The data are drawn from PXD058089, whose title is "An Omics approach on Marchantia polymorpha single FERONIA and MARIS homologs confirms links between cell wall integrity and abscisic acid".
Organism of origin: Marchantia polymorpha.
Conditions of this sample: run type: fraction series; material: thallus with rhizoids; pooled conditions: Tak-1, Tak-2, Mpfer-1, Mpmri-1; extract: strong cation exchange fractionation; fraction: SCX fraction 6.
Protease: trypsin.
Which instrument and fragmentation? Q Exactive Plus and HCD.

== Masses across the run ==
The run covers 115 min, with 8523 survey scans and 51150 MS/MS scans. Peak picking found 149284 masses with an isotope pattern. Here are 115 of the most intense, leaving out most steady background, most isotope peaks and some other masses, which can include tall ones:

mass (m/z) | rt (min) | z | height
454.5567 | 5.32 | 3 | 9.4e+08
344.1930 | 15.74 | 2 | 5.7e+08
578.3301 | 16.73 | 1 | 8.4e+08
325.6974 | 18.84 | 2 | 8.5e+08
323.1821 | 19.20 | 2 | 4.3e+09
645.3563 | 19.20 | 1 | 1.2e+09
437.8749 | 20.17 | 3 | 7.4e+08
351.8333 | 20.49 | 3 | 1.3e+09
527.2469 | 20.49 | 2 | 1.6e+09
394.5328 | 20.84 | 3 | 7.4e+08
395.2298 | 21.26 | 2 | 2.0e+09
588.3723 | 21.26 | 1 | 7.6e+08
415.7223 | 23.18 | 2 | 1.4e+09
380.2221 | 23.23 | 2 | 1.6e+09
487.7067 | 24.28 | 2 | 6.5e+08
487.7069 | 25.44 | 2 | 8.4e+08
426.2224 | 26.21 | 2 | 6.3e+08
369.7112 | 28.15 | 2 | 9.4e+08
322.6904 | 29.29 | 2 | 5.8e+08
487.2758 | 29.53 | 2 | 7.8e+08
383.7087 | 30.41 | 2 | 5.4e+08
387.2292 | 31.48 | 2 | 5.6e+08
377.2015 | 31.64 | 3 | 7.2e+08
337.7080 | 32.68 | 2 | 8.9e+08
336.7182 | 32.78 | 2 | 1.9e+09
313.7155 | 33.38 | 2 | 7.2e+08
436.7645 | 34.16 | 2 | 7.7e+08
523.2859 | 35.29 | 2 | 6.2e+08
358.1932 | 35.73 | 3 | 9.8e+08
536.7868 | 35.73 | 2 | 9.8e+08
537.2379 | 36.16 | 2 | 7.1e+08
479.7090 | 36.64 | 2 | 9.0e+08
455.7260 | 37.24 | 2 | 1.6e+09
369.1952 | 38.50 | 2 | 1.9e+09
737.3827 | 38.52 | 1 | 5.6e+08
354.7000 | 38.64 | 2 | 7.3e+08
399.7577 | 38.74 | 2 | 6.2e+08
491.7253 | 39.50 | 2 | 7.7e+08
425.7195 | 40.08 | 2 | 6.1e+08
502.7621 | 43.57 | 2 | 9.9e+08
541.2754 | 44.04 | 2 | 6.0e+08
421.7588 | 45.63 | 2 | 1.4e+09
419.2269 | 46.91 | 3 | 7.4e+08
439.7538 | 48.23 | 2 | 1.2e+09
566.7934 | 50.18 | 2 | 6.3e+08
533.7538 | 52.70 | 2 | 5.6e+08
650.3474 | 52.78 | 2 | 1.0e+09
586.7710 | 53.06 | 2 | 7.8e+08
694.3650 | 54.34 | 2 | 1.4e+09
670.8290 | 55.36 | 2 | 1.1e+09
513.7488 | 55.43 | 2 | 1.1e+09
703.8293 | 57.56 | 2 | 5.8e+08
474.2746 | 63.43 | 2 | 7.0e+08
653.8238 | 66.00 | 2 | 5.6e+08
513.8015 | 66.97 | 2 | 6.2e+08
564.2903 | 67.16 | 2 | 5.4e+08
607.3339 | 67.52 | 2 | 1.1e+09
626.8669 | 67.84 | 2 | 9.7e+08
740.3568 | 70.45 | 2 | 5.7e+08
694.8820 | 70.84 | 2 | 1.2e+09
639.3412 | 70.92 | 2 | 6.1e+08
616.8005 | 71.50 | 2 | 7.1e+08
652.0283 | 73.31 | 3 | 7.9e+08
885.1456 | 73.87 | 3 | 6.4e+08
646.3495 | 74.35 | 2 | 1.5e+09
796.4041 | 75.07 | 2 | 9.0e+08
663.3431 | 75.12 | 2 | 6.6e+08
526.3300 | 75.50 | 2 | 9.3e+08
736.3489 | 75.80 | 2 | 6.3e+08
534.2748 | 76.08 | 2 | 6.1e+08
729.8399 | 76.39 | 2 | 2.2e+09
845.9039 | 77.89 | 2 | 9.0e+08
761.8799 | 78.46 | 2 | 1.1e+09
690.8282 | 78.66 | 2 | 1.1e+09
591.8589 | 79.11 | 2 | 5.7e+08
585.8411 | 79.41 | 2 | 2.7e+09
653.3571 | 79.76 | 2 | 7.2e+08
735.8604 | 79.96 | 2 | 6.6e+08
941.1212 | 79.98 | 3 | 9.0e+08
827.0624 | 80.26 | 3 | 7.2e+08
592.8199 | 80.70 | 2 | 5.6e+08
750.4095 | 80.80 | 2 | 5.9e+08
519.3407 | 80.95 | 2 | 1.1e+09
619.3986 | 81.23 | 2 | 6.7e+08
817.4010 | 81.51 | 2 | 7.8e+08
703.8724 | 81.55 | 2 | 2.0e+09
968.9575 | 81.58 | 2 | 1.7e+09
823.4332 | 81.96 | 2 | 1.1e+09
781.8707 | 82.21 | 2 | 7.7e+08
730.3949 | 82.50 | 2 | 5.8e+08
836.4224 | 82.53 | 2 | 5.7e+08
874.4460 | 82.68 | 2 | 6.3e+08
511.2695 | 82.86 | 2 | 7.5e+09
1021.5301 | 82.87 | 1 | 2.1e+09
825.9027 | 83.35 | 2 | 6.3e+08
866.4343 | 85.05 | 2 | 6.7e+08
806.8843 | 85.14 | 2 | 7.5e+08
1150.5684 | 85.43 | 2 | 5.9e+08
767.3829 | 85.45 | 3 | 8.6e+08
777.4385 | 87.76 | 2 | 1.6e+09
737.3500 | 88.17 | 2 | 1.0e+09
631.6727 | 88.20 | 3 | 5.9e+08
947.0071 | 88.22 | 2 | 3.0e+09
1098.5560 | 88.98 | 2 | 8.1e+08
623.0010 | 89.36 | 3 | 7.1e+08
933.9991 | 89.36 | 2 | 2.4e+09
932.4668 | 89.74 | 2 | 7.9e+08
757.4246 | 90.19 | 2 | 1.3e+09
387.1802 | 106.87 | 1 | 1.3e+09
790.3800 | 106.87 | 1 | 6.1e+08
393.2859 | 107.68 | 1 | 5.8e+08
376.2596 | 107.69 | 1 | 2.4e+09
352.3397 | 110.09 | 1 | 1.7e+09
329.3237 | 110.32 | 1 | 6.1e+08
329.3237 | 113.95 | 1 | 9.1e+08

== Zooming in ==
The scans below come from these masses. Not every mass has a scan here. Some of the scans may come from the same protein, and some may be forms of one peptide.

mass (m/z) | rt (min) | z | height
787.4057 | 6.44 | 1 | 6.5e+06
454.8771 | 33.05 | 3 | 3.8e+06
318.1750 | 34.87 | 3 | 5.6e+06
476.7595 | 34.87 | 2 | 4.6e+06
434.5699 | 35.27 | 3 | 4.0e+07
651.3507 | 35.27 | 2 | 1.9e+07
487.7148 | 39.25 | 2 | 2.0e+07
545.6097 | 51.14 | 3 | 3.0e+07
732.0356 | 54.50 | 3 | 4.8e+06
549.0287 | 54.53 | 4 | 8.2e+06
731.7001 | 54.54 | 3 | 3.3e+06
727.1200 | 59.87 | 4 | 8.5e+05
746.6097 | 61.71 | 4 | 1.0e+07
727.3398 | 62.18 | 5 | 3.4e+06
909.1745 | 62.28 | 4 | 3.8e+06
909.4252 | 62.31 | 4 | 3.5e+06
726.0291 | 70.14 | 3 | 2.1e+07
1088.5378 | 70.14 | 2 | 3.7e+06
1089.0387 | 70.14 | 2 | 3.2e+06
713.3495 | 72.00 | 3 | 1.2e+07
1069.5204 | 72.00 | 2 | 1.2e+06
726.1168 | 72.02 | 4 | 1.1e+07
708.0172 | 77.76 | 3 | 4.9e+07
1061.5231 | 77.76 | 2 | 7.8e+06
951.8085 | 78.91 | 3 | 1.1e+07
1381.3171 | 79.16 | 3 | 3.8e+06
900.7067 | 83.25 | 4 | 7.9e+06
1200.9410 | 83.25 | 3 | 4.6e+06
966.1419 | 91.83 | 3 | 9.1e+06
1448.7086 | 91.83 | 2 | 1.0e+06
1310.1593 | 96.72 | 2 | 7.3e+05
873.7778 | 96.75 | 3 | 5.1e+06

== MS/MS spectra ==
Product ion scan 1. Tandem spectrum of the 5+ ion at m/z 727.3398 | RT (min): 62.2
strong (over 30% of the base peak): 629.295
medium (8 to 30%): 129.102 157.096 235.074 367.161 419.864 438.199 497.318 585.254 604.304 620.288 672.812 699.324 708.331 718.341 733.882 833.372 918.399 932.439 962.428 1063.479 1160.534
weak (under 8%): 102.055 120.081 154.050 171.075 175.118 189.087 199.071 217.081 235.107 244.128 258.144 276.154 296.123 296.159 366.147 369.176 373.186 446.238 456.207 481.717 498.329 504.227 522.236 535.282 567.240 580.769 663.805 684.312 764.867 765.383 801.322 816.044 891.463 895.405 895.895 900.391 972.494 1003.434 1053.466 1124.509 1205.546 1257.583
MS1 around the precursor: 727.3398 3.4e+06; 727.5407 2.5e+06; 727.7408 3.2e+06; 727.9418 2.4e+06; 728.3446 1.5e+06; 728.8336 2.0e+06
Fragment annotation: 276.15 y2 +EK, 962.43 y8, 481.72 y8(2+), 1063.48 y9 +T, 1160.53 y10 +P, 580.77 y10(2+), 1257.58 y11 +P, 629.30 y11(2+), 419.86 y11(3+), 672.81 y12(2+) +S, 708.33 y13(2+) +A, 764.87 y14(2+) +I, 816.04 y22(3+), 217.08 b2 +ES, 456.21 b5 +PAA, 585.25 b6 +E, 801.32 b8 +SE, 900.39 b9 +V, 1003.43 b19(2+), 129.10 y1-H2O, 258.14 y2-H2O, 620.29 y11-H2O(2+), 663.81 y12-H2O(2+), 699.32 y13-H2O(2+), 199.07 b2-H2O, 296.12 b3-H2O, 367.16 b4-H2O, 438.20 b5-H2O, 567.24 b6-H2O, 102.06 a1, 189.09 a2, 244.13 int. KD, 296.16 int. PPT, 369.18 int. PAAE
Best candidate: ESPAAESEVSTVSEEKDTEVIASPPTPAEHHDEK, probable
Source protein: Uncharacterized protein (MARPO_0081s0068, A0A2R6WKH0)

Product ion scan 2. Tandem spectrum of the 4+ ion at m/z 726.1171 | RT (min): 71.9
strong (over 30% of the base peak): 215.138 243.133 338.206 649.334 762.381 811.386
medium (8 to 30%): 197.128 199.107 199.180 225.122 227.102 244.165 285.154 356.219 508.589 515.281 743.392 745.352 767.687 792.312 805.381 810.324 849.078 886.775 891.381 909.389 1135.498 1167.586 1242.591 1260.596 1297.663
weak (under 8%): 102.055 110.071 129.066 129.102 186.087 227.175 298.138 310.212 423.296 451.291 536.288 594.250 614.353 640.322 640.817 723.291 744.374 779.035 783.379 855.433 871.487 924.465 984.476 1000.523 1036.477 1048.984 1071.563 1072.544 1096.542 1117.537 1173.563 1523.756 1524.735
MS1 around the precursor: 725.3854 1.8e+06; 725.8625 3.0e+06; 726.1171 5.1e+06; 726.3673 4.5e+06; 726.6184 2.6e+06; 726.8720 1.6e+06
Fragment annotation: 244.17 y2 +PK, 515.28 y5 +PSS, 614.35 y6 +V, 743.39 y7 +E, 871.49 y8 +K, 1000.52 y9 +E, 1071.56 y10 +A, 536.29 y10(2+), 1297.66 y12 +PE, 649.33 y12(2+), 1523.76 y14 +PE, 762.38 y14(2+), 508.59 y14(3+), 855.43 y16(2+) +SV, 984.48 y18(2+) +EE, 1048.98 y19(2+) +E, 745.35 y20(3+) +H, 779.04 y21(3+) +T, 811.39 y22(3+) +P, 849.08 y23(3+) +L, 886.78 y24(3+) +L, 924.47 y25(3+) +I, 243.13 b2 +EI, 356.22 b3 +L, 129.10 y1-H2O, 640.32 y12-H2O(2+), 640.82 y12-NH3(2+), 225.12 b2-H2O, 338.21 b3-H2O, 451.29 b4-H2O, 1260.60 b11-H2O, 102.06 a1, 215.14 a2, 197.13 int. VP, 199.11 int. PT, 199.18 int. IL-CO, 227.10 int. PE, 227.18 int. IL, 298.14 int. PEA, 594.25 int. PTHEE, 723.29 int. PTHEEE, 110.07 immonium H
Best candidate: EILLPTHEEESVPEPEAEKEVPSSPK isolated at M+1, confident
Source protein: Uncharacterized protein (MARPO_0081s0068, A0A2R6WKH0)

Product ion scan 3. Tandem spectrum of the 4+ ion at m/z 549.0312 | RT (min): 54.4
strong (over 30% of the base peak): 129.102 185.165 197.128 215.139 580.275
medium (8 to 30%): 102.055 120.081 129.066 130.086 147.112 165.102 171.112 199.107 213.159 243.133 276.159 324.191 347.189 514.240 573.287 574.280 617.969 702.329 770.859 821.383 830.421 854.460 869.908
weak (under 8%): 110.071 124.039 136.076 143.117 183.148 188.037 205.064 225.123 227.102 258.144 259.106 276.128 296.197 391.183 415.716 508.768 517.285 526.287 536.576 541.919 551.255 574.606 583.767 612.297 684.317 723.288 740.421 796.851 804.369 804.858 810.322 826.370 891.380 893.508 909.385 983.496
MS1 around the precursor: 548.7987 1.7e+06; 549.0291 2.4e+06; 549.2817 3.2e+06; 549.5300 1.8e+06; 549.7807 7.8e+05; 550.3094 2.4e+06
Fragment annotation: 147.11 y1 +K, 347.19 y3 +AE, 573.29 y5 +PE, 702.33 y6 +E, 830.42 y7 +K, 415.72 y7(2+), 508.77 y9(2+) +SV, 770.86 y13(2+), 514.24 y13(3+), 821.38 y14(2+) +T, 869.91 y15(2+) +P, 580.28 y15(3+), 617.97 y16(3+) +L, 243.13 b2 +EI, 129.10 y1-H2O, 130.09 y1-NH3, 258.14 y2-H2O, 684.32 y6-H2O, 225.12 b2-H2O, 324.19 b3-H2O, 102.06 a1, 215.14 a2, 171.11 int. PT-CO, 185.17 int. IV-CO, 199.11 int. PT, 213.16 int. IV, 227.10 int. EP, 723.29 int. PTHEEE, 110.07 immonium H
Best candidate: EIVLPTHEEESVKEPEAEK, confident
Source protein: Uncharacterized protein (MARPO_0081s0068, A0A2R6WKH0)

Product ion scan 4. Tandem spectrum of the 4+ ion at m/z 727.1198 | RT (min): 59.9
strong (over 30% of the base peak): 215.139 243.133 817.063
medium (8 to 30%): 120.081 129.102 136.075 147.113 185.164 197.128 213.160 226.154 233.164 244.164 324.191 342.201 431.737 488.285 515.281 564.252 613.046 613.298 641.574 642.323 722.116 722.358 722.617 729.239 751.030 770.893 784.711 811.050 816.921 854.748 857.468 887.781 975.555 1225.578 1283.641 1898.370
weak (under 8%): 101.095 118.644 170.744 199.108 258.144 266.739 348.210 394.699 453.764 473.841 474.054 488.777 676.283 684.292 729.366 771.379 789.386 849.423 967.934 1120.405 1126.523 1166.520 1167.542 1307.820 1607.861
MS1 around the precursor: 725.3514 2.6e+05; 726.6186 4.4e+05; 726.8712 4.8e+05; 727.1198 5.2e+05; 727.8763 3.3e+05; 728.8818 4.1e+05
Fragment annotation: 147.11 y1 +K, 244.16 y2 +P, 515.28 y5 +PSS, 258.14 y5(2+), 729.37 y7 +DV, 857.47 y8 +K, 1283.64 y12, 642.32 y12(2+), 770.89 y14(2+) +KE, 751.03 y20(3+), 784.71 y21(3+) +T, 817.06 y22(3+) +P, 854.75 y23(3+) +L, 887.78 y24(3+) +V, 243.13 b2 +EI, 342.20 b3 +V, 129.10 y1-H2O, 226.15 y2-H2O, 1167.54 y21-H2O(2+), 324.19 b3-H2O, 215.14 a2, 722.12 parent-H2O(4+), 722.36 parent-NH3(4+), 185.16 int. IV-CO, 197.13 int. VP, 199.11 int. PT, 213.16 int. IV
Best candidate: EIVLPTHEEESVKEPEAEKDVPSSPK isolated at M+2, probable
Source protein: Uncharacterized protein (MARPO_0081s0068, A0A2R6WKH0)

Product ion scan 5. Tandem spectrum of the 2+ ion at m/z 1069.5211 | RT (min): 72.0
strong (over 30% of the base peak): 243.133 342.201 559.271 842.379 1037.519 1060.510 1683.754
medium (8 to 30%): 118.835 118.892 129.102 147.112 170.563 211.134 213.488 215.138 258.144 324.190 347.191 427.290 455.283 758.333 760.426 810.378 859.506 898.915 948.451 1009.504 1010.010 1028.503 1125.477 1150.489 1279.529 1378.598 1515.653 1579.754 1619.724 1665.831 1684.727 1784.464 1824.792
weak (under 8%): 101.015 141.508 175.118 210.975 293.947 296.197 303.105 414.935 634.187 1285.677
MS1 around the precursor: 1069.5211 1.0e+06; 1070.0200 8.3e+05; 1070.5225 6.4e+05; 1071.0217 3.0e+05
Fragment annotation: 147.11 y1 +K, 347.19 y3 +AE, 559.27 y5 +PD, 1150.49 y10, 1279.53 y11 +E, 1378.60 y12 +V, 1515.65 y13 +H, 758.33 y13(2+), 1683.75 y15 +PA, 842.38 y15(2+), 898.92 y16(2+) +L, 948.45 y17(2+) +V, 243.13 b2 +EI, 342.20 b3 +V, 455.28 b4 +L, 760.43 b7 +PAH, 859.51 b8 +V, 1579.75 b14, 129.10 y1-H2O, 258.14 y2-H2O, 810.38 y15-CH4SO(2+), 324.19 b3-H2O, 1285.68 b12-H2O, 215.14 a2, 427.29 a4, 1037.52 parent-CH4SO(2+), 1060.51 parent-H2O(2+)
Best candidate: EIVLPAHVEESVM[+15.9949]EPDAEK, confident
Source protein: Uncharacterized protein (MARPO_0081s0068, A0A2R6WKH0)

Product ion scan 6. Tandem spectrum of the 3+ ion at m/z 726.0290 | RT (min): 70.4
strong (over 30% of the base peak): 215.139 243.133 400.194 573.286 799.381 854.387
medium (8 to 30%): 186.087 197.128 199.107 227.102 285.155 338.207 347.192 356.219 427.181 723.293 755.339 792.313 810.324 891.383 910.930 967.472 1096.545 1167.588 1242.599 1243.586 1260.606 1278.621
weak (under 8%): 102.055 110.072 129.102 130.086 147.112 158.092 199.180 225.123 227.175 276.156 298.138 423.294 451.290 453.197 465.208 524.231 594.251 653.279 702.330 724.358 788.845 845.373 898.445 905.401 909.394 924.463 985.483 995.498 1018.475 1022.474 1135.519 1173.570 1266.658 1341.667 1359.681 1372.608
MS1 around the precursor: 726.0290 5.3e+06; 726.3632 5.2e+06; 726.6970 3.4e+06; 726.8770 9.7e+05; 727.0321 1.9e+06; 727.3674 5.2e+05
Fragment annotation: 147.11 y1 +K, 276.16 y2 +E, 347.19 y3 +A, 573.29 y5 +PE, 702.33 y6 +E, 799.38 y7 +P, 400.19 y7(2+), 898.45 y8 +V, 985.48 y9 +S, 1372.61 y12 +EEE, 755.34 y13(2+) +H, 854.39 y15(2+) +PT, 910.93 y16(2+) +L, 967.47 y17(2+) +L, 243.13 b2 +EI, 356.22 b3 +L, 1278.62 b11, 129.10 y1-H2O, 130.09 y1-NH3, 225.12 b2-H2O, 338.21 b3-H2O, 451.29 b4-H2O, 1173.57 b10-H2O, 1260.61 b11-H2O, 1359.68 b12-H2O, 102.06 a1, 215.14 a2, 197.13 int. VP, 199.11 int. PT, 199.18 int. IL-CO, 227.10 int. PE, 227.18 int. IL, 298.14 int. PEA, 427.18 int. EPEA, 453.20 int. PEPE, 465.21 int. PTHE, 524.23 int. PEPEA, 594.25 int. PTHEE, 653.28 int. PEPEAE, 723.29 int. PTHEEE, 110.07 immonium H
Best candidate: EILLPTHEEESVPEPEAEK, confident
Source protein: Uncharacterized protein (MARPO_0081s0068, A0A2R6WKH0)

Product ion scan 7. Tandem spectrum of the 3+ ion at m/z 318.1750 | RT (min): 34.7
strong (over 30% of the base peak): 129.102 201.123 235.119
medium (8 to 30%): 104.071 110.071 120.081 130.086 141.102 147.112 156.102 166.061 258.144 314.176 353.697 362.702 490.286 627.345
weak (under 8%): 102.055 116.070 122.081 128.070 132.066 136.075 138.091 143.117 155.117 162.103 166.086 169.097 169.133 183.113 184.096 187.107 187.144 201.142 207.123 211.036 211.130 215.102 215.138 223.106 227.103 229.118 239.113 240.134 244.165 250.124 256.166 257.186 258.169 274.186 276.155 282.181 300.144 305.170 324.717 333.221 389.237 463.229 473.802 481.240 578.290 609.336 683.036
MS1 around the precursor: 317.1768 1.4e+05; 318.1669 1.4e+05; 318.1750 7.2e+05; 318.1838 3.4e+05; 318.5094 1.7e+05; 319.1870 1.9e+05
Fragment annotation: 147.11 y1 +K, 276.16 y2 +E, 389.24 y3 +L, 490.29 y4 +T, 627.35 y5 +H, 314.18 y5(2+), 362.70 y6(2+) +P, 229.12 b2 +DL, 463.23 b4 +PH, 129.10 y1-H2O, 130.09 y1-NH3, 258.14 y2-H2O, 609.34 y5-H2O, 305.17 y5-H2O(2+), 353.70 y6-H2O(2+), 201.12 a2, 187.14 int. TL-CO, 207.12 int. PH-CO, 215.14 int. TL, 235.12 int. PH, 239.11 int. HT, 481.24 int. HTLE, 578.29 int. PHTLE, 102.06 immonium E, 110.07 immonium H
Best candidate: DLPHTLEK, confident
Source protein: Uncharacterized protein (MARPO_0081s0068, A0A2R6WKH0)

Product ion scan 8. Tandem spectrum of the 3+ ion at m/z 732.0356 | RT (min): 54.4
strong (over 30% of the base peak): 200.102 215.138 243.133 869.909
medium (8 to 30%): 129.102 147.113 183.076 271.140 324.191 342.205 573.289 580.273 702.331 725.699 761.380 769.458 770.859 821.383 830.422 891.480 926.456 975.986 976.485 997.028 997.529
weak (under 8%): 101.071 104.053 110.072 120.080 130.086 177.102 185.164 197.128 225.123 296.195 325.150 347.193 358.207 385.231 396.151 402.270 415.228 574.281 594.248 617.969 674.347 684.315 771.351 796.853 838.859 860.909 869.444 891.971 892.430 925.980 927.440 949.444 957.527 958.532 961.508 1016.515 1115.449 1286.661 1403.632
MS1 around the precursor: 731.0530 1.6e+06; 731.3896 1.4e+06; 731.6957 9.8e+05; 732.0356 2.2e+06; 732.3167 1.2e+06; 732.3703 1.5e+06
Fragment annotation: 147.11 y1 +K, 347.19 y3 +AE, 573.29 y5 +PE, 702.33 y6 +E, 830.42 y7 +K, 1016.52 y9 +SV, 770.86 y13(2+), 821.38 y14(2+) +T, 869.91 y15(2+) +P, 926.46 y16(2+) +L, 617.97 y16(3+), 975.99 y17(2+) +V, 243.13 b2 +EI, 342.21 b3 +V, 129.10 y1-H2O, 130.09 y1-NH3, 684.32 y6-H2O, 860.91 y15-H2O(2+), 225.12 b2-H2O, 324.19 b3-H2O, 215.14 a2, 725.70 parent-H2O(3+), 396.15 int. HEE, 594.25 int. PTHEE, 110.07 immonium H, 976.49 y17(2+) isotope
Best candidate: EIVLPTHEEESVKEPEAEK isolated at M+1, confident
Source protein: Uncharacterized protein (MARPO_0081s0068, A0A2R6WKH0)

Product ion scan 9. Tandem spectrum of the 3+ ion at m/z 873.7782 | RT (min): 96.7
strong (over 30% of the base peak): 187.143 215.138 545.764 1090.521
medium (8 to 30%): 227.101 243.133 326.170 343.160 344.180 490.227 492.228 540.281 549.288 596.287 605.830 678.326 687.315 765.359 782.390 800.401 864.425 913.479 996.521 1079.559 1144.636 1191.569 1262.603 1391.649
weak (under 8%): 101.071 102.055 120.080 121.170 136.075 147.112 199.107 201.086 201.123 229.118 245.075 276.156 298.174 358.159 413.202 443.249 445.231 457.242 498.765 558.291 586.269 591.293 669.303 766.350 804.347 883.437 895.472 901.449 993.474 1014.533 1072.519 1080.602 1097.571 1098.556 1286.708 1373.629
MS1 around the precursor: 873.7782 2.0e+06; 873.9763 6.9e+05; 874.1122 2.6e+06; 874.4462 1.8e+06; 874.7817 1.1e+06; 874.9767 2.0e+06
Fragment annotation: 147.11 y1 +K, 276.16 y2 +E, 492.23 y4 +SE, 591.29 y5 +V, 678.33 y6 +S, 765.36 y7 +S, 864.43 y8 +V, 993.47 y9 +E, 1090.52 y10 +P, 545.76 y10(2+), 1191.57 y11 +T, 596.29 y11(2+), 1262.60 y12 +A, 1391.65 y13 +E, 215.14 b2 +TL, 344.18 b3 +E, 443.25 b4 +V, 687.32 b6 +DE, 800.40 b7 +I, 913.48 b8 +L, 1014.53 b9 +T, 1072.52 y10-H2O, 1373.63 y13-H2O, 901.45 y17-H2O(2+), 326.17 b3-H2O, 669.30 b6-H2O, 782.39 b7-H2O, 895.47 b8-H2O, 996.52 b9-H2O, 1097.57 b10-H2O, 187.14 a2, 199.11 int. TP, 201.09 int. EA, 201.12 int. EV-CO, 227.10 int. PE, 229.12 int. EV, 243.13 int. LE, 245.08 int. DE, 358.16 int. DEI, 413.20 int. PEVS, 102.06 immonium E
Best candidate: TLEVDEILTTIEATPEVSSVSEEK, confident
Source protein: Uncharacterized protein (MARPO_0081s0068, A0A2R6WKH0)

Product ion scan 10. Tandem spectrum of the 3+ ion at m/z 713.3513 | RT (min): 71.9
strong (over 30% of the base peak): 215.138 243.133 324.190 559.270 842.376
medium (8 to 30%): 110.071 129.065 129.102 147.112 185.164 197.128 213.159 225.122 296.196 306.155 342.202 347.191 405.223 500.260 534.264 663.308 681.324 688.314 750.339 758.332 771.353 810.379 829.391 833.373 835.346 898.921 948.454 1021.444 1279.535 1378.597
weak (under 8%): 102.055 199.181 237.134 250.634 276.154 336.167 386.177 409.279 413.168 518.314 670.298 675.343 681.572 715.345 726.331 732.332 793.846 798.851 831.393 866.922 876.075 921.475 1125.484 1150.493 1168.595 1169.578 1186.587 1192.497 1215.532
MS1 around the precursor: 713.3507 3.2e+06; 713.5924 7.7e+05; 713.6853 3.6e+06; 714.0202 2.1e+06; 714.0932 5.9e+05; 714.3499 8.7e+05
Same neutral mass as scan 5, at another charge and at about the same time. Shared peaks include scan 5's y5, y10, y11, y12, y13(2+), y15(2+), y16(2+) and y17(2+).
Fragment annotation: 147.11 y1 +K, 276.15 y2 +E, 347.19 y3 +A, 559.27 y5 +PD, 688.31 y6 +E, 835.35 y7 +M[+15.9949], 1021.44 y9 +SV, 1150.49 y10 +E, 1279.54 y11 +E, 1378.60 y12 +V, 758.33 y13(2+) +H, 793.85 y14(2+) +A, 842.38 y15(2+) +P, 898.92 y16(2+) +L, 948.45 y17(2+) +V, 243.13 b2 +EI, 342.20 b3 +V, 129.10 y1-H2O, 670.30 y6-H2O, 771.35 y7-CH4SO, 1215.53 y11-CH4SO, 726.33 y13-CH4SO(2+), 810.38 y15-CH4SO(2+), 833.37 y15-H2O(2+), 866.92 y16-CH4SO(2+), 225.12 b2-H2O, 324.19 b3-H2O, 102.06 a1, 215.14 a2, 185.16 int. IV-CO, 213.16 int. IV, 237.13 int. HV, 306.16 int. PAH, 405.22 int. PAHV, 413.17 int. EPDA, 534.26 int. PAHVE, 663.31 int. PAHVEE, 110.07 immonium H
Best candidate: EIVLPAHVEESVM[+15.9949]EPDAEK, confident
Source protein: Uncharacterized protein (MARPO_0081s0068, A0A2R6WKH0)

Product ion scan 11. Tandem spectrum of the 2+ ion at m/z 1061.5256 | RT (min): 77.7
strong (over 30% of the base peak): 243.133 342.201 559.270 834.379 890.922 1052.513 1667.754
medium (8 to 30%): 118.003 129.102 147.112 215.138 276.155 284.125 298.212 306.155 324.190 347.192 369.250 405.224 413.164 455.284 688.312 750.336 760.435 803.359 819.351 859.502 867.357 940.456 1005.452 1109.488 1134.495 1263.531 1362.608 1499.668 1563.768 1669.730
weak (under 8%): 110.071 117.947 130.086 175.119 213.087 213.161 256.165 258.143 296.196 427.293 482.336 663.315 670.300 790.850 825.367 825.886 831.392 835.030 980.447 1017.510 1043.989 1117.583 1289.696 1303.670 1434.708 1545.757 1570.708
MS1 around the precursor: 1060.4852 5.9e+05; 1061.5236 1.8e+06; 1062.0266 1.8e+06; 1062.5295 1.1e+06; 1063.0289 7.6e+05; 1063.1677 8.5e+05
Against scan 5, this peptide measures about 15.99 Da lighter. Shared peaks include that scan's b2, b3, b4, b7, b8, y1, y3 and y5. Shifted by that mass: that scan's b14 to 1563.77, y10 to 1134.50, y11 to 1263.53, y12 to 1362.61, y13 to 1499.67.
Fragment annotation: 147.11 y1 +K, 276.16 y2 +E, 347.19 y3 +A, 559.27 y5 +PD, 688.31 y6 +E, 819.35 y7 +M, 1005.45 y9 +SV, 1134.50 y10 +E, 1263.53 y11 +E, 1362.61 y12 +V, 1499.67 y13 +H, 750.34 y13(2+), 1570.71 y14 +A, 1667.75 y15 +P, 834.38 y15(2+), 890.92 y16(2+) +L, 940.46 y17(2+) +V, 243.13 b2 +EI, 342.20 b3 +V, 455.28 b4 +L, 760.44 b7 +PAH, 859.50 b8 +V, 1117.58 b10 +EE, 1563.77 b14, 129.10 y1-H2O, 130.09 y1-NH3, 258.14 y2-H2O, 670.30 y6-H2O, 825.37 y15-H2O(2+), 324.19 b3-H2O, 1545.76 b14-H2O, 215.14 a2, 427.29 a4, 1052.51 parent-H2O(2+), 213.09 int. PD, 213.16 int. IV, 284.13 int. PDA, 306.16 int. PAH, 405.22 int. PAHV, 413.16 int. EPDA, 110.07 immonium H
Best candidate: EIVLPAHVEESVMEPDAEK, confident
Source protein: Uncharacterized protein (MARPO_0081s0068, A0A2R6WKH0)

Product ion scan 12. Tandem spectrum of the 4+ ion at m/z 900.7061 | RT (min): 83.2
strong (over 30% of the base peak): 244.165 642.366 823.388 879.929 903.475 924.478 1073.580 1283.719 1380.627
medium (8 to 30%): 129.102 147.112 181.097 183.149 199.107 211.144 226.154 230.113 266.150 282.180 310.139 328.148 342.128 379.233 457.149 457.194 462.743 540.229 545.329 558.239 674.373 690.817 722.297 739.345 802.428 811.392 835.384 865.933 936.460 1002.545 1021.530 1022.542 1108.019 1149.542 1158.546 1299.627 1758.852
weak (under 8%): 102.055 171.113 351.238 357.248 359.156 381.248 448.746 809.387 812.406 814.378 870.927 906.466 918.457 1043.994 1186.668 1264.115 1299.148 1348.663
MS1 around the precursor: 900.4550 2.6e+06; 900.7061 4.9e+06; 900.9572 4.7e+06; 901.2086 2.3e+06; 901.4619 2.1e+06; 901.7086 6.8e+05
Fragment annotation: 147.11 y1 +K, 244.17 y2 +P, 357.25 y3 +I, 545.33 y5 +TS, 674.37 y6 +E, 802.43 y7 +Q, 903.48 y8 +T, 1002.55 y9 +V, 1073.58 y10 +A, 1186.67 y11 +I, 1283.72 y12 +P, 642.37 y12(2+), 811.39 b7, 924.48 b8 +L, 462.74 b8(2+), 1021.53 b9 +P, 1380.63 b12 +EDD, 690.82 b12(2+), 739.35 b13(2+) +P, 823.39 b15(2+) +PA, 1758.85 b16 +I, 879.93 b16(2+), 1108.02 b20(2+), 1158.55 b21(2+) +T, 1348.66 b25(2+), 129.10 y1-H2O, 226.15 y2-H2O, 906.47 b8-H2O, 814.38 b15-H2O(2+), 870.93 b16-H2O(2+), 1149.54 b21-H2O(2+), 171.11 int. AV, 181.10 int. PT-H2O, 183.15 int. LP-CO, 199.11 int. PT, 211.14 int. LP, 230.11 int. TQ, 266.15 int. PPA, 282.18 int. PAI, 310.14 int. DPP, 328.15 int. PTE, 342.13 int. PED, 359.16 int. TQE, 379.23 int. PPAI, 381.25 int. PIAV, 457.19 int. PTEE, 558.24 int. PTEET, 102.06 immonium E, 1022.54 b9 isotope
Best candidate: HDKETSLLPEDDPPAIPTEETPIAVTQETSIPK isolated at M+1, confident
Source protein: Uncharacterized protein (MARPO_0081s0068, A0A2R6WKH0)

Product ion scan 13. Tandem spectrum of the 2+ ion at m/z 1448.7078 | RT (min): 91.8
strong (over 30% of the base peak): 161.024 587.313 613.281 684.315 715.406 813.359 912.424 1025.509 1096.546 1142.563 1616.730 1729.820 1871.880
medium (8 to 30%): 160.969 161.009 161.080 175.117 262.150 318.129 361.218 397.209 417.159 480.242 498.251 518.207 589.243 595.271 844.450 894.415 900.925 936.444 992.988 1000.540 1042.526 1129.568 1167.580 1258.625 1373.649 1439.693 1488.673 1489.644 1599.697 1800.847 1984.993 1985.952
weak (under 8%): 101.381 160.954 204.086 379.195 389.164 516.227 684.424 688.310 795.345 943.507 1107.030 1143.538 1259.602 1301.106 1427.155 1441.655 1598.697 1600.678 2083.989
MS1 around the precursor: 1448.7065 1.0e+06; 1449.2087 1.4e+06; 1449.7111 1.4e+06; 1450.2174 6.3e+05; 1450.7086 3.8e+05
Fragment annotation: 175.12 y1 +R, 262.15 y2 +S, 361.22 y3 +V, 587.31 y5 +PE, 715.41 y6 +K, 844.45 y7 +E, 943.51 y8 +V, 1000.54 y9 +G, 1129.57 y10 +E, 1258.63 y11 +E, 1373.65 y12 +D, 1488.67 y13 +D, 1616.73 y14 +Q, 1729.82 y15 +L, 1800.85 y16 +A, 900.93 y16(2+), 1871.88 y17 +A, 936.44 y17(2+), 1984.99 y18 +L, 992.99 y18(2+), 1042.53 y19(2+) +V, 1107.03 y20(2+) +E, 1142.56 y21(2+) +A, 1301.11 y24(2+) +TTD, 397.21 b4, 498.25 b5 +T, 613.28 b6 +D, 684.32 b7 +A, 813.36 b8 +E, 912.42 b9 +V, 1025.51 b10 +L, 1096.55 b11 +A, 1167.58 b12 +A, 1598.70 y14-H2O, 1599.70 y14-NH3, 379.20 b4-H2O, 480.24 b5-H2O, 595.27 b6-H2O, 795.35 b8-H2O, 894.42 b9-H2O, 1259.60 b24-H2O(2+), 1439.69 parent-H2O(2+), 318.13 int. TTD, 389.16 int. ATTD, 417.16 int. TDAE
Best candidate: [-17.0265]-QIATTDAEVLAALQDDEEGVEKPEVSR, confident
Source protein: Uncharacterized protein (MARPO_0081s0068, A0A2R6WKH0)

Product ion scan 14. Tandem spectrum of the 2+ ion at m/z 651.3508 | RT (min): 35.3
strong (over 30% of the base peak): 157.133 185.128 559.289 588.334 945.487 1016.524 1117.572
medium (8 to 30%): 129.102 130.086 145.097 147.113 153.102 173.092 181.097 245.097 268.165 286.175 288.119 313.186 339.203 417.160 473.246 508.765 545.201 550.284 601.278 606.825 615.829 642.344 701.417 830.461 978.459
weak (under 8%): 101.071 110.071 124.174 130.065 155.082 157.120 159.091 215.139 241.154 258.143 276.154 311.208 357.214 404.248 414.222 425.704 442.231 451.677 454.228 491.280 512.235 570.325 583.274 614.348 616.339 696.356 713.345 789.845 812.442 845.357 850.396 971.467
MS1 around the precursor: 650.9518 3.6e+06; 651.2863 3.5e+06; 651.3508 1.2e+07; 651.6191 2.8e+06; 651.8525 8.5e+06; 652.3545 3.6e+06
Fragment annotation: 147.11 y1 +K, 276.15 y2 +E, 404.25 y3 +K, 491.28 y4 +S, 588.33 y5 +P, 701.42 y6 +L, 830.46 y7 +E, 945.49 y8 +D, 473.25 y8(2+), 1016.52 y9 +A, 508.77 y9(2+), 1117.57 y10 +T, 559.29 y10(2+), 615.83 y11(2+) +L, 185.13 b2 +AL, 286.18 b3 +T, 357.21 b4 +A, 601.28 b6 +DE, 129.10 y1-H2O, 130.09 y1-NH3, 258.14 y2-H2O, 570.33 y5-H2O, 812.44 y7-H2O, 550.28 y10-H2O(2+), 606.83 y11-H2O(2+), 268.17 b3-H2O, 339.20 b4-H2O, 454.23 b5-H2O, 583.27 b6-H2O, 696.36 b7-H2O, 157.13 a2, 642.34 parent-H2O(2+), 145.10 int. TA-CO, 155.08 int. TA-H2O, 173.09 int. TA, 215.14 int. LT, 288.12 int. TAD, 313.19 int. PSK, 417.16 int. TADE, 442.23 int. PSKE
Best candidate: ALTADELPSKEK, confident
Source protein: Uncharacterized protein (MARPO_0081s0068, A0A2R6WKH0)

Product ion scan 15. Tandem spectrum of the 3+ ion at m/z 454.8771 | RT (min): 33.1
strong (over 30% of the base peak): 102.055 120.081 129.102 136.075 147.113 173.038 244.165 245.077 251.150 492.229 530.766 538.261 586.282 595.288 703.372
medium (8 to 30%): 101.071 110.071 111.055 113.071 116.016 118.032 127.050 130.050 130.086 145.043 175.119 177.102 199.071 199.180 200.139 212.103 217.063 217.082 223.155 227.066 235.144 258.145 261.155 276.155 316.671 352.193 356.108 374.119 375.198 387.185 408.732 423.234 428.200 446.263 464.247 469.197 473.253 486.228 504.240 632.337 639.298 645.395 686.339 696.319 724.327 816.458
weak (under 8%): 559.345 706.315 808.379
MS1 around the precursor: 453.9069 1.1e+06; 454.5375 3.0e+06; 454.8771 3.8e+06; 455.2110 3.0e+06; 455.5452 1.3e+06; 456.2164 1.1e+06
Fragment annotation: 147.11 y1 +K, 276.16 y2 +E, 492.23 y4 +SE, 639.30 y5 +F, 696.32 y6 +G, 251.15 b2 +HL, 352.19 b3 +T, 423.23 b4 +A, 538.26 b5 +D, 724.33 b7 +EG, 129.10 y1-H2O, 130.09 y1-NH3, 258.15 y2-H2O, 387.19 y3-H2O, 706.32 b7-H2O, 223.16 a2, 102.06 immonium E, 110.07 immonium H, 120.08 immonium F
Best candidate: HLTADEGFSEEK, confident
Source protein: Uncharacterized protein (MARPO_0081s0068, A0A2R6WKH0)

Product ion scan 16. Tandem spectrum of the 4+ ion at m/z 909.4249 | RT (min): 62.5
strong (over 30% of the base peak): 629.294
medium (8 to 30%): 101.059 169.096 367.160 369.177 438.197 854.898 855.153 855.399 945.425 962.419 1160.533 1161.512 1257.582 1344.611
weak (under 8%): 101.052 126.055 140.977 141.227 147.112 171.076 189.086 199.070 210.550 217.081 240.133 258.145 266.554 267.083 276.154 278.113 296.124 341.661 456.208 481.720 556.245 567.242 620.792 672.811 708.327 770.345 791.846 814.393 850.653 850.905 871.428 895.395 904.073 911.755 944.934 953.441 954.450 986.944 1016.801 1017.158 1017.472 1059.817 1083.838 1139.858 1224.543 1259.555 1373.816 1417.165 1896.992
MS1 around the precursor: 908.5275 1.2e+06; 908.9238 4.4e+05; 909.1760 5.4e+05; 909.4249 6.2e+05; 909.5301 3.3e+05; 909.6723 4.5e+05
Fragment annotation: 147.11 y1 +K, 276.15 y2 +E, 962.42 y8, 481.72 y8(2+), 1160.53 y10 +PT, 1257.58 y11 +P, 629.29 y11(2+), 1344.61 y12 +S, 672.81 y12(2+), 708.33 y13(2+) +A, 814.39 y15(2+) +VI, 911.76 y25(3+), 1016.80 y28(3+) +SEV, 1059.82 y29(3+) +E, 854.90 y32(4+) +PAA, 217.08 b2 +ES, 456.21 b5 +PAA, 258.15 y2-H2O, 199.07 b2-H2O, 296.12 b3-H2O, 367.16 b4-H2O, 438.20 b5-H2O, 567.24 b6-H2O, 189.09 a2, 169.10 int. PA, 240.13 int. PAA, 369.18 int. PAAE, 855.15 y32(4+) isotope, 855.40 y32(4+) 2nd isotope
Best candidate: ESPAAESEVSTVSEEKDTEVIASPPTPAEHHDEK isolated at M+2, probable
Source protein: Uncharacterized protein (MARPO_0081s0068, A0A2R6WKH0)

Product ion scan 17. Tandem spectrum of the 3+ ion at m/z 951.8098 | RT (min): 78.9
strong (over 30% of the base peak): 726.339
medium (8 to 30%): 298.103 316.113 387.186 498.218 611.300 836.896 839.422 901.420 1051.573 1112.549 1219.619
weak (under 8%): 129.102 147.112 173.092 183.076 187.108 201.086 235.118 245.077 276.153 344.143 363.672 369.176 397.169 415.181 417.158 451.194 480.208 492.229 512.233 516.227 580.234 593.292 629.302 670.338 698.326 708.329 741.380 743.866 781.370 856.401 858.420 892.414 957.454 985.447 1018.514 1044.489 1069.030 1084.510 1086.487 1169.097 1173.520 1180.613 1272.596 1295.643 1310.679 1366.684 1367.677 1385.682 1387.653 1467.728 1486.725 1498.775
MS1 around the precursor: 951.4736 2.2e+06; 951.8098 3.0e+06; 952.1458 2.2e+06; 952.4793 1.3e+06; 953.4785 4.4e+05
Fragment annotation: 147.11 y1 +K, 276.15 y2 +E, 492.23 y4 +SE, 726.34 y6 +PH, 363.67 y6(2+), 839.42 y7 +I, 1051.57 y9 +VL, 1180.61 y10 +E, 1295.64 y11 +D, 1366.68 y12 +A, 1467.73 y13 +T, 1018.51 y18(2+), 1069.03 y19(2+) +T, 1169.10 y21(2+) +IS, 1219.62 y22(2+) +T, 201.09 b2 +EA, 316.11 b3 +D, 415.18 b4 +V, 516.23 b5 +T, 1272.60 b12, 1385.68 b13 +L, 1486.73 b14 +T, 743.87 b14(2+), 836.90 b16(2+) +AD, 901.42 b17(2+) +E, 1112.55 b21(2+), 129.10 y1-H2O, 387.19 y3-H2O, 708.33 y6-H2O, 183.08 b2-H2O, 298.10 b3-H2O, 397.17 b4-H2O, 498.22 b5-H2O, 611.30 b6-H2O, 698.33 b7-H2O, 1367.68 b13-H2O, 892.41 b17-H2O(2+), 173.09 a2, 235.12 int. PH, 245.08 int. DE, 344.14 int. DEV, 417.16 int. TADE, 451.19 int. PHSE, 580.23 int. PHSEE, 670.34 int. PDKDLT
Best candidate: EADVTISTPDKDLTADEVLIPHSEEK isolated at M+1, confident
Source protein: Uncharacterized protein (MARPO_0081s0068, A0A2R6WKH0)

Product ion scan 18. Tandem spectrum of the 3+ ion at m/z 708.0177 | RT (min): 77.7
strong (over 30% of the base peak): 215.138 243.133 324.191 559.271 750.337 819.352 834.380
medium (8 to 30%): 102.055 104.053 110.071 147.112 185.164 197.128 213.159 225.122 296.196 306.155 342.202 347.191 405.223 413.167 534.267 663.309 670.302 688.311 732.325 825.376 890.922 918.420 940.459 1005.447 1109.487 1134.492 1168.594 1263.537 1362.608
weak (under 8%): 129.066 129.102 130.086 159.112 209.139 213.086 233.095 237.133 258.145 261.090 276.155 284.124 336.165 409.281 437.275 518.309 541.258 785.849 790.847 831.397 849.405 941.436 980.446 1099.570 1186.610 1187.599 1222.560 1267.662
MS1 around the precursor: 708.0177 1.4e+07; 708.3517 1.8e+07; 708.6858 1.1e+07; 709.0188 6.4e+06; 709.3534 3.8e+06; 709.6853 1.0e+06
The same neutral mass as scan 11, in a different charge state and at about the same time. Shared peaks include that scan's y9, y10, y11, y12, y13(2+), y15(2+), y16(2+) and y17(2+).
Fragment annotation: 147.11 y1 +K, 276.16 y2 +E, 347.19 y3 +A, 559.27 y5 +PD, 688.31 y6 +E, 819.35 y7 +M, 918.42 y8 +V, 1005.45 y9 +S, 1134.49 y10 +E, 1263.54 y11 +E, 1362.61 y12 +V, 750.34 y13(2+) +H, 785.85 y14(2+) +A, 834.38 y15(2+) +P, 890.92 y16(2+) +L, 940.46 y17(2+) +V, 243.13 b2 +EI, 342.20 b3 +V, 129.10 y1-H2O, 130.09 y1-NH3, 258.15 y2-H2O, 541.26 y5-H2O, 670.30 y6-H2O, 825.38 y15-H2O(2+), 225.12 b2-H2O, 324.19 b3-H2O, 437.28 b4-H2O, 1099.57 b10-H2O, 1186.61 b11-H2O, 102.06 a1, 215.14 a2, 185.16 int. IV-CO, 209.14 int. HV-CO, 213.09 int. PD, 213.16 int. IV, 233.10 int. ME-CO, 237.13 int. HV, 261.09 int. ME, 284.12 int. PDA, 306.16 int. PAH, 405.22 int. PAHV, 413.17 int. EPDA, 534.27 int. PAHVE, 663.31 int. PAHVEE, 104.05 immonium M, 110.07 immonium H
Best candidate: EIVLPAHVEESVMEPDAEK, confident
Source protein: Uncharacterized protein (MARPO_0081s0068, A0A2R6WKH0)

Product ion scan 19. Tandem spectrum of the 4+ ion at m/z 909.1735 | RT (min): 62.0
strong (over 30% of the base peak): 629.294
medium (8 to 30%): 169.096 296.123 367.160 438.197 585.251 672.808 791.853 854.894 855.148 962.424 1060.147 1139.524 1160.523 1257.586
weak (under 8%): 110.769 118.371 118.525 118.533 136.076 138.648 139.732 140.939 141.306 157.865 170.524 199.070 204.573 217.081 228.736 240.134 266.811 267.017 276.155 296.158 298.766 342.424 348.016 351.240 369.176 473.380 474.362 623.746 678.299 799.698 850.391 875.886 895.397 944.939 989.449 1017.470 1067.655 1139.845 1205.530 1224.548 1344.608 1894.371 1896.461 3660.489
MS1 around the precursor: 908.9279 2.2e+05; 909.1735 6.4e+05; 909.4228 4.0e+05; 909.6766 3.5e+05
Fragment annotation: 276.16 y2 +EK, 962.42 y8, 1160.52 y10 +PT, 1257.59 y11 +P, 629.29 y11(2+), 1344.61 y12 +S, 672.81 y12(2+), 1139.52 y32(3+), 854.89 y32(4+), 217.08 b2 +ES, 585.25 b6, 199.07 b2-H2O, 296.12 b3-H2O, 367.16 b4-H2O, 438.20 b5-H2O, 169.10 int. PA, 240.13 int. PAA, 296.16 int. PPT, 369.18 int. PAAE, 855.15 y32(4+) isotope
Best candidate: ESPAAESEVSTVSEEKDTEVIASPPTPAEHHDEK isolated at M+1, possible
Source protein: Uncharacterized protein (MARPO_0081s0068, A0A2R6WKH0), if the peptide is right

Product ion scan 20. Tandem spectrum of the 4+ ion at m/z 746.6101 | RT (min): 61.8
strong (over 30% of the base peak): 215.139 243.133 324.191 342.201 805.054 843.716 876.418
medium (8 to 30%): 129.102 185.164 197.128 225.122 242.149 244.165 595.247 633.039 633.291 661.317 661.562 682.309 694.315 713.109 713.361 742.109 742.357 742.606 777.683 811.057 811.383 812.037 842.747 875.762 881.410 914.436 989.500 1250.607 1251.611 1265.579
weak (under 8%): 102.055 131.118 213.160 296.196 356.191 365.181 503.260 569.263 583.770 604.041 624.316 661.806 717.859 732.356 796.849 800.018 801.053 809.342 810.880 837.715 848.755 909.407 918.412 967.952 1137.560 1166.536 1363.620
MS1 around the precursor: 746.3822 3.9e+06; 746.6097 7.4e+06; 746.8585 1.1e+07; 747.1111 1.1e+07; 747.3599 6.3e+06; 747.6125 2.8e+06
Compared with scan 3, the neutral mass is about 790.32 Da heavier. Recurring here: that scan's b2. Shifted by that mass, divided by the ion's charge: that scan's y5 to 1363.62 (y12 here), y7(2+) to 810.88 (y14(2+) here), y13(3+) to 777.68 (y20(3+) here), y15(3+) to 843.72 (y22(3+) here), y16(3+) to 881.41 (y23(3+) here).
Fragment annotation: 244.17 y2 +PK, 595.25 y5 +PSS[+79.9663], 694.32 y6 +V, 809.34 y7 +D, 569.26 y10(2+) +AEK, 1363.62 y12 +PE, 682.31 y12(2+), 810.88 y14(2+) +KE, 777.68 y20(3+), 843.72 y22(3+) +PT, 881.41 y23(3+) +L, 914.44 y24(3+) +V, 243.13 b2 +EI, 342.20 b3 +V, 129.10 y1-H2O, 225.12 b2-H2O, 324.19 b3-H2O, 102.06 a1, 215.14 a2, 742.11 parent-H2O(4+), 742.36 parent-NH3(4+), 185.16 int. IV-CO, 197.13 int. VP, 213.16 int. IV, 742.61 parent-NH3(4+) isotope
Best candidate: EIVLPTHEEESVKEPEAEKDVPSS[+79.9663]PK, likely / EIVLPTHEEESVKEPEAEKDVPS[+79.9663]SPK, unlikely
Source protein: Uncharacterized protein (MARPO_0081s0068, A0A2R6WKH0)

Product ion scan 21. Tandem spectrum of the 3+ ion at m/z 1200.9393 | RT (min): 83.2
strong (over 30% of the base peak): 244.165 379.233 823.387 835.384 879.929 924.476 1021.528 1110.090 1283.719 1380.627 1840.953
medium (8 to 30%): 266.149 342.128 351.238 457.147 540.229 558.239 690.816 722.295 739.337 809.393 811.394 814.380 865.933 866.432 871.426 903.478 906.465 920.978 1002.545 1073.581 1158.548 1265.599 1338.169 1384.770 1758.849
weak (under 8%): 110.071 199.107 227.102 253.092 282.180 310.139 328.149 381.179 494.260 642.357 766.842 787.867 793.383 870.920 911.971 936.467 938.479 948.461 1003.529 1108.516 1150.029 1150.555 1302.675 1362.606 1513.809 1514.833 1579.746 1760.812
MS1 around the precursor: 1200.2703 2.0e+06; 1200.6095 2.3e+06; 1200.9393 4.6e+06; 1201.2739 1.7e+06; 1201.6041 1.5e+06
Fragment annotation: 244.17 y2 +PK, 903.48 y8, 1002.55 y9 +V, 1073.58 y10 +A, 1283.72 y12 +PI, 642.36 y12(2+), 1384.77 y13 +T, 1513.81 y14 +E, 1840.95 y17 +PTE, 920.98 y17(2+), 1110.09 y21(2+), 1338.17 y25(2+), 253.09 b2 +HD, 811.39 b7, 924.48 b8 +L, 1021.53 b9 +P, 1265.60 b11 +ED, 1380.63 b12 +D, 690.82 b12(2+), 739.34 b13(2+) +P, 787.87 b14(2+) +P, 823.39 b15(2+) +A, 1758.85 b16 +I, 879.93 b16(2+), 1158.55 b21(2+), 911.97 y17-H2O(2+), 793.38 b7-H2O, 906.47 b8-H2O, 1362.61 b12-H2O, 814.38 b15-H2O(2+), 870.92 b16-H2O(2+), 1150.03 b21-NH3(2+), 199.11 int. PT, 227.10 int. PE, 266.15 int. PPA, 282.18 int. PAI, 310.14 int. DPP, 328.15 int. PTE, 342.13 int. PED, 379.23 int. PPAI, 381.18 int. DPPA, 558.24 int. PTEET, 110.07 immonium H, 871.43 b16-H2O(2+) isotope
Best candidate: HDKETSLLPEDDPPAIPTEETPIAVTQETSIPK isolated at M+2, confident
Source protein: Uncharacterized protein (MARPO_0081s0068, A0A2R6WKH0)

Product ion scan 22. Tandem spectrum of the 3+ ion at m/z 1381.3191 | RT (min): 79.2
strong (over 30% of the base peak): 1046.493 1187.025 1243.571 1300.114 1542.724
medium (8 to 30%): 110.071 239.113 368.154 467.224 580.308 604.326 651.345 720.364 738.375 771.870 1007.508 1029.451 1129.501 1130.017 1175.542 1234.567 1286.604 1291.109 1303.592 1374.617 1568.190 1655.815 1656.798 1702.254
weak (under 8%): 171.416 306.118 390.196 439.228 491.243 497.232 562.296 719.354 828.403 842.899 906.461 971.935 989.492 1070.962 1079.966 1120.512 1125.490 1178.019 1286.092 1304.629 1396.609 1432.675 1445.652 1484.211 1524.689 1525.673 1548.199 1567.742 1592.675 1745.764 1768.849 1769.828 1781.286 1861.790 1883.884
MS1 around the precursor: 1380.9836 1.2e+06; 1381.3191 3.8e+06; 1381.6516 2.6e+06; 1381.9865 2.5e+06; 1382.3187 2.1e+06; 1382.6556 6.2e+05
Fragment annotation: 390.20 y3 +QDK, 491.24 y4 +T, 604.33 y5 +L, 719.35 y6 +D, 1046.49 y9 +PTE, 1175.54 y10 +E, 1303.59 y11 +Q, 1374.62 y12 +A, 1445.65 y13 +A, 1542.72 y14 +P, 771.87 y14(2+), 1655.82 y15 +L, 828.40 y15(2+), 1883.88 y17 +DI, 1286.60 y23(2+), 1567.74 y28(2+), 1702.25 y31(2+) +PAT, 1745.76 y32(2+) +S, 1781.29 y33(2+) +A, 239.11 b2 +HT, 368.15 b3 +E, 467.22 b4 +V, 580.31 b5 +I, 651.35 b6 +A, 738.38 b7 +S, 906.46 b9 +PA, 1007.51 b10 +T, 1304.63 b13 +PAE, 1432.68 b14 +Q, 842.90 b16(2+) +HD, 971.94 b18(2+) +EE, 1029.45 b19(2+) +D, 1079.97 b20(2+) +T, 1129.50 b21(2+) +V, 1187.03 b22(2+) +D, 1243.57 b23(2+) +I, 1300.11 b24(2+) +L, 1548.20 b29(2+), 1524.69 y14-H2O, 1525.67 y14-NH3, 562.30 b5-H2O, 720.36 b7-H2O, 989.49 b10-H2O, 1070.96 b20-H2O(2+), 1120.51 b21-H2O(2+), 1178.02 b22-H2O(2+), 1234.57 b23-H2O(2+), 1291.11 b24-H2O(2+), 439.23 a4, 497.23 int. PAAQE, 110.07 immonium H
Best candidate: HTEVIASPATPAEQHDEEDTVDILPAAQEPTEDLTQDK isolated at M+1, confident
Source protein: Uncharacterized protein (MARPO_0081s0068, A0A2R6WKH0)

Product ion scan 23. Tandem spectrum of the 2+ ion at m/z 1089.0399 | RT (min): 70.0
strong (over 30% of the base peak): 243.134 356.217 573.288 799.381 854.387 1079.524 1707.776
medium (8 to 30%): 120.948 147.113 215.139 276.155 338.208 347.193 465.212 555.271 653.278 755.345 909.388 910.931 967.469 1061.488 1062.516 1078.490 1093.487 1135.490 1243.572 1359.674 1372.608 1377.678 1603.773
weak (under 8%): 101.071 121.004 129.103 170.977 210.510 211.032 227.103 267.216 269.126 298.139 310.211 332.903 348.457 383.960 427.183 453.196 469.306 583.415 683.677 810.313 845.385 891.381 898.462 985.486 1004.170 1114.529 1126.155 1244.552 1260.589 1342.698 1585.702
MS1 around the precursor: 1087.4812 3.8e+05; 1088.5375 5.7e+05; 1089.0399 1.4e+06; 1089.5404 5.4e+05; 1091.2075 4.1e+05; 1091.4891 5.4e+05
Fragment annotation: 147.11 y1 +K, 276.16 y2 +E, 347.19 y3 +A, 573.29 y5 +PE, 799.38 y7 +PE, 898.46 y8 +V, 985.49 y9 +S, 1114.53 y10 +E, 1243.57 y11 +E, 1372.61 y12 +E, 755.35 y13(2+) +H, 1707.78 y15 +PT, 854.39 y15(2+), 910.93 y16(2+) +L, 967.47 y17(2+) +L, 243.13 b2 +EI, 356.22 b3 +L, 469.31 b4 +L, 1377.68 b12, 1603.77 b14 +PE, 129.10 y1-H2O, 555.27 y5-H2O, 845.39 y15-H2O(2+), 338.21 b3-H2O, 1260.59 b11-H2O, 1359.67 b12-H2O, 215.14 a2, 1079.52 parent-H2O(2+), 227.10 int. PE, 298.14 int. PEA, 427.18 int. EPEA, 453.20 int. PEPE, 465.21 int. PTHE, 653.28 int. PEPEAE
Best candidate: EILLPTHEEESVPEPEAEK isolated at M+1, confident
Source protein: Uncharacterized protein (MARPO_0081s0068, A0A2R6WKH0)

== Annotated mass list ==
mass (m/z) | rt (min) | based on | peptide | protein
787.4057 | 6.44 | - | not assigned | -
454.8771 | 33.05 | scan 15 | HLTADEGFSEEK | Uncharacterized protein (A0A2R6WKH0)
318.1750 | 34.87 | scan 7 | DLPHTLEK | Uncharacterized protein (A0A2R6WKH0)
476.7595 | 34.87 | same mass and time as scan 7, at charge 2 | DLPHTLEK | Uncharacterized protein (A0A2R6WKH0)
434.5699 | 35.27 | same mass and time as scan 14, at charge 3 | ALTADELPSKEK | Uncharacterized protein (A0A2R6WKH0)
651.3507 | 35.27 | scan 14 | ALTADELPSKEK | Uncharacterized protein (A0A2R6WKH0)
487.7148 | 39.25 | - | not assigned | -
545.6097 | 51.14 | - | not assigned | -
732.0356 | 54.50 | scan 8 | EIVLPTHEEESVKEPEAEK isolated at M+1 | Uncharacterized protein (A0A2R6WKH0)
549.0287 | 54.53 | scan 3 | EIVLPTHEEESVKEPEAEK | Uncharacterized protein (A0A2R6WKH0)
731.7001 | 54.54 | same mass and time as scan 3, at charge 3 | EIVLPTHEEESVKEPEAEK | Uncharacterized protein (A0A2R6WKH0)
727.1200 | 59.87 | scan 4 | EIVLPTHEEESVKEPEAEKDVPSSPK isolated at M+2 | Uncharacterized protein (A0A2R6WKH0)
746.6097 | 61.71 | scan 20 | EIVLPTHEEESVKEPEAEKDVPSS[+79.9663]PK (site uncertain) | Uncharacterized protein (A0A2R6WKH0)
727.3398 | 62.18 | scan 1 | ESPAAESEVSTVSEEKDTEVIASPPTPAEHHDEK | Uncharacterized protein (A0A2R6WKH0)
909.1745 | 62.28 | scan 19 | ESPAAESEVSTVSEEKDTEVIASPPTPAEHHDEK isolated at M+1 (uncertain) | Uncharacterized protein (A0A2R6WKH0), if the peptide is right
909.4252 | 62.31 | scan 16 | ESPAAESEVSTVSEEKDTEVIASPPTPAEHHDEK isolated at M+2 | Uncharacterized protein (A0A2R6WKH0)
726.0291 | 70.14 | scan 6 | EILLPTHEEESVPEPEAEK | Uncharacterized protein (A0A2R6WKH0)
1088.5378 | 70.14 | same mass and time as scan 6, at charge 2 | EILLPTHEEESVPEPEAEK | Uncharacterized protein (A0A2R6WKH0)
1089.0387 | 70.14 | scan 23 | EILLPTHEEESVPEPEAEK isolated at M+1 | Uncharacterized protein (A0A2R6WKH0)
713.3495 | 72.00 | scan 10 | EIVLPAHVEESVM[+15.9949]EPDAEK | Uncharacterized protein (A0A2R6WKH0)
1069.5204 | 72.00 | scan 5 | EIVLPAHVEESVM[+15.9949]EPDAEK | Uncharacterized protein (A0A2R6WKH0)
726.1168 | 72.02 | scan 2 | EILLPTHEEESVPEPEAEKEVPSSPK isolated at M+1 | Uncharacterized protein (A0A2R6WKH0)
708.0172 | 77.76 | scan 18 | EIVLPAHVEESVMEPDAEK | Uncharacterized protein (A0A2R6WKH0)
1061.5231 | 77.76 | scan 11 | EIVLPAHVEESVMEPDAEK | Uncharacterized protein (A0A2R6WKH0)
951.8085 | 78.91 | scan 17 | EADVTISTPDKDLTADEVLIPHSEEK isolated at M+1 | Uncharacterized protein (A0A2R6WKH0)
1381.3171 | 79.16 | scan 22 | HTEVIASPATPAEQHDEEDTVDILPAAQEPTEDLTQDK isolated at M+1 | Uncharacterized protein (A0A2R6WKH0)
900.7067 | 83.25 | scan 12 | HDKETSLLPEDDPPAIPTEETPIAVTQETSIPK isolated at M+1 | Uncharacterized protein (A0A2R6WKH0)
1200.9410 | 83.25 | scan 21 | HDKETSLLPEDDPPAIPTEETPIAVTQETSIPK isolated at M+2 | Uncharacterized protein (A0A2R6WKH0)
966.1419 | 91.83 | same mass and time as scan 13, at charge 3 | [-17.0265]-QIATTDAEVLAALQDDEEGVEKPEVSR | Uncharacterized protein (A0A2R6WKH0)
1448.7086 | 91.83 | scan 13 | [-17.0265]-QIATTDAEVLAALQDDEEGVEKPEVSR | Uncharacterized protein (A0A2R6WKH0)
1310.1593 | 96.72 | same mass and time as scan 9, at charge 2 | TLEVDEILTTIEATPEVSSVSEEK | Uncharacterized protein (A0A2R6WKH0)
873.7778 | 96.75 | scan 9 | TLEVDEILTTIEATPEVSSVSEEK | Uncharacterized protein (A0A2R6WKH0)

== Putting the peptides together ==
- Scans 1, 2, 3, 4, 5, 6, 7, 8, 9, 10, 11, 12, 13, 14, 15, 16, 17, 18, 20, 21, 22 and 23: 14 peptides of Uncharacterized protein (MARPO_0081s0068, A0A2R6WKH0). These scans cover residues 699-749, 833-851, 891-924, 1102-1109, 1147-1205, 1235-1260, 1376-1401, 1475-1486, 1701-1712 and 2315-2352 of its 9934 residues. Scan 19 may belong here too.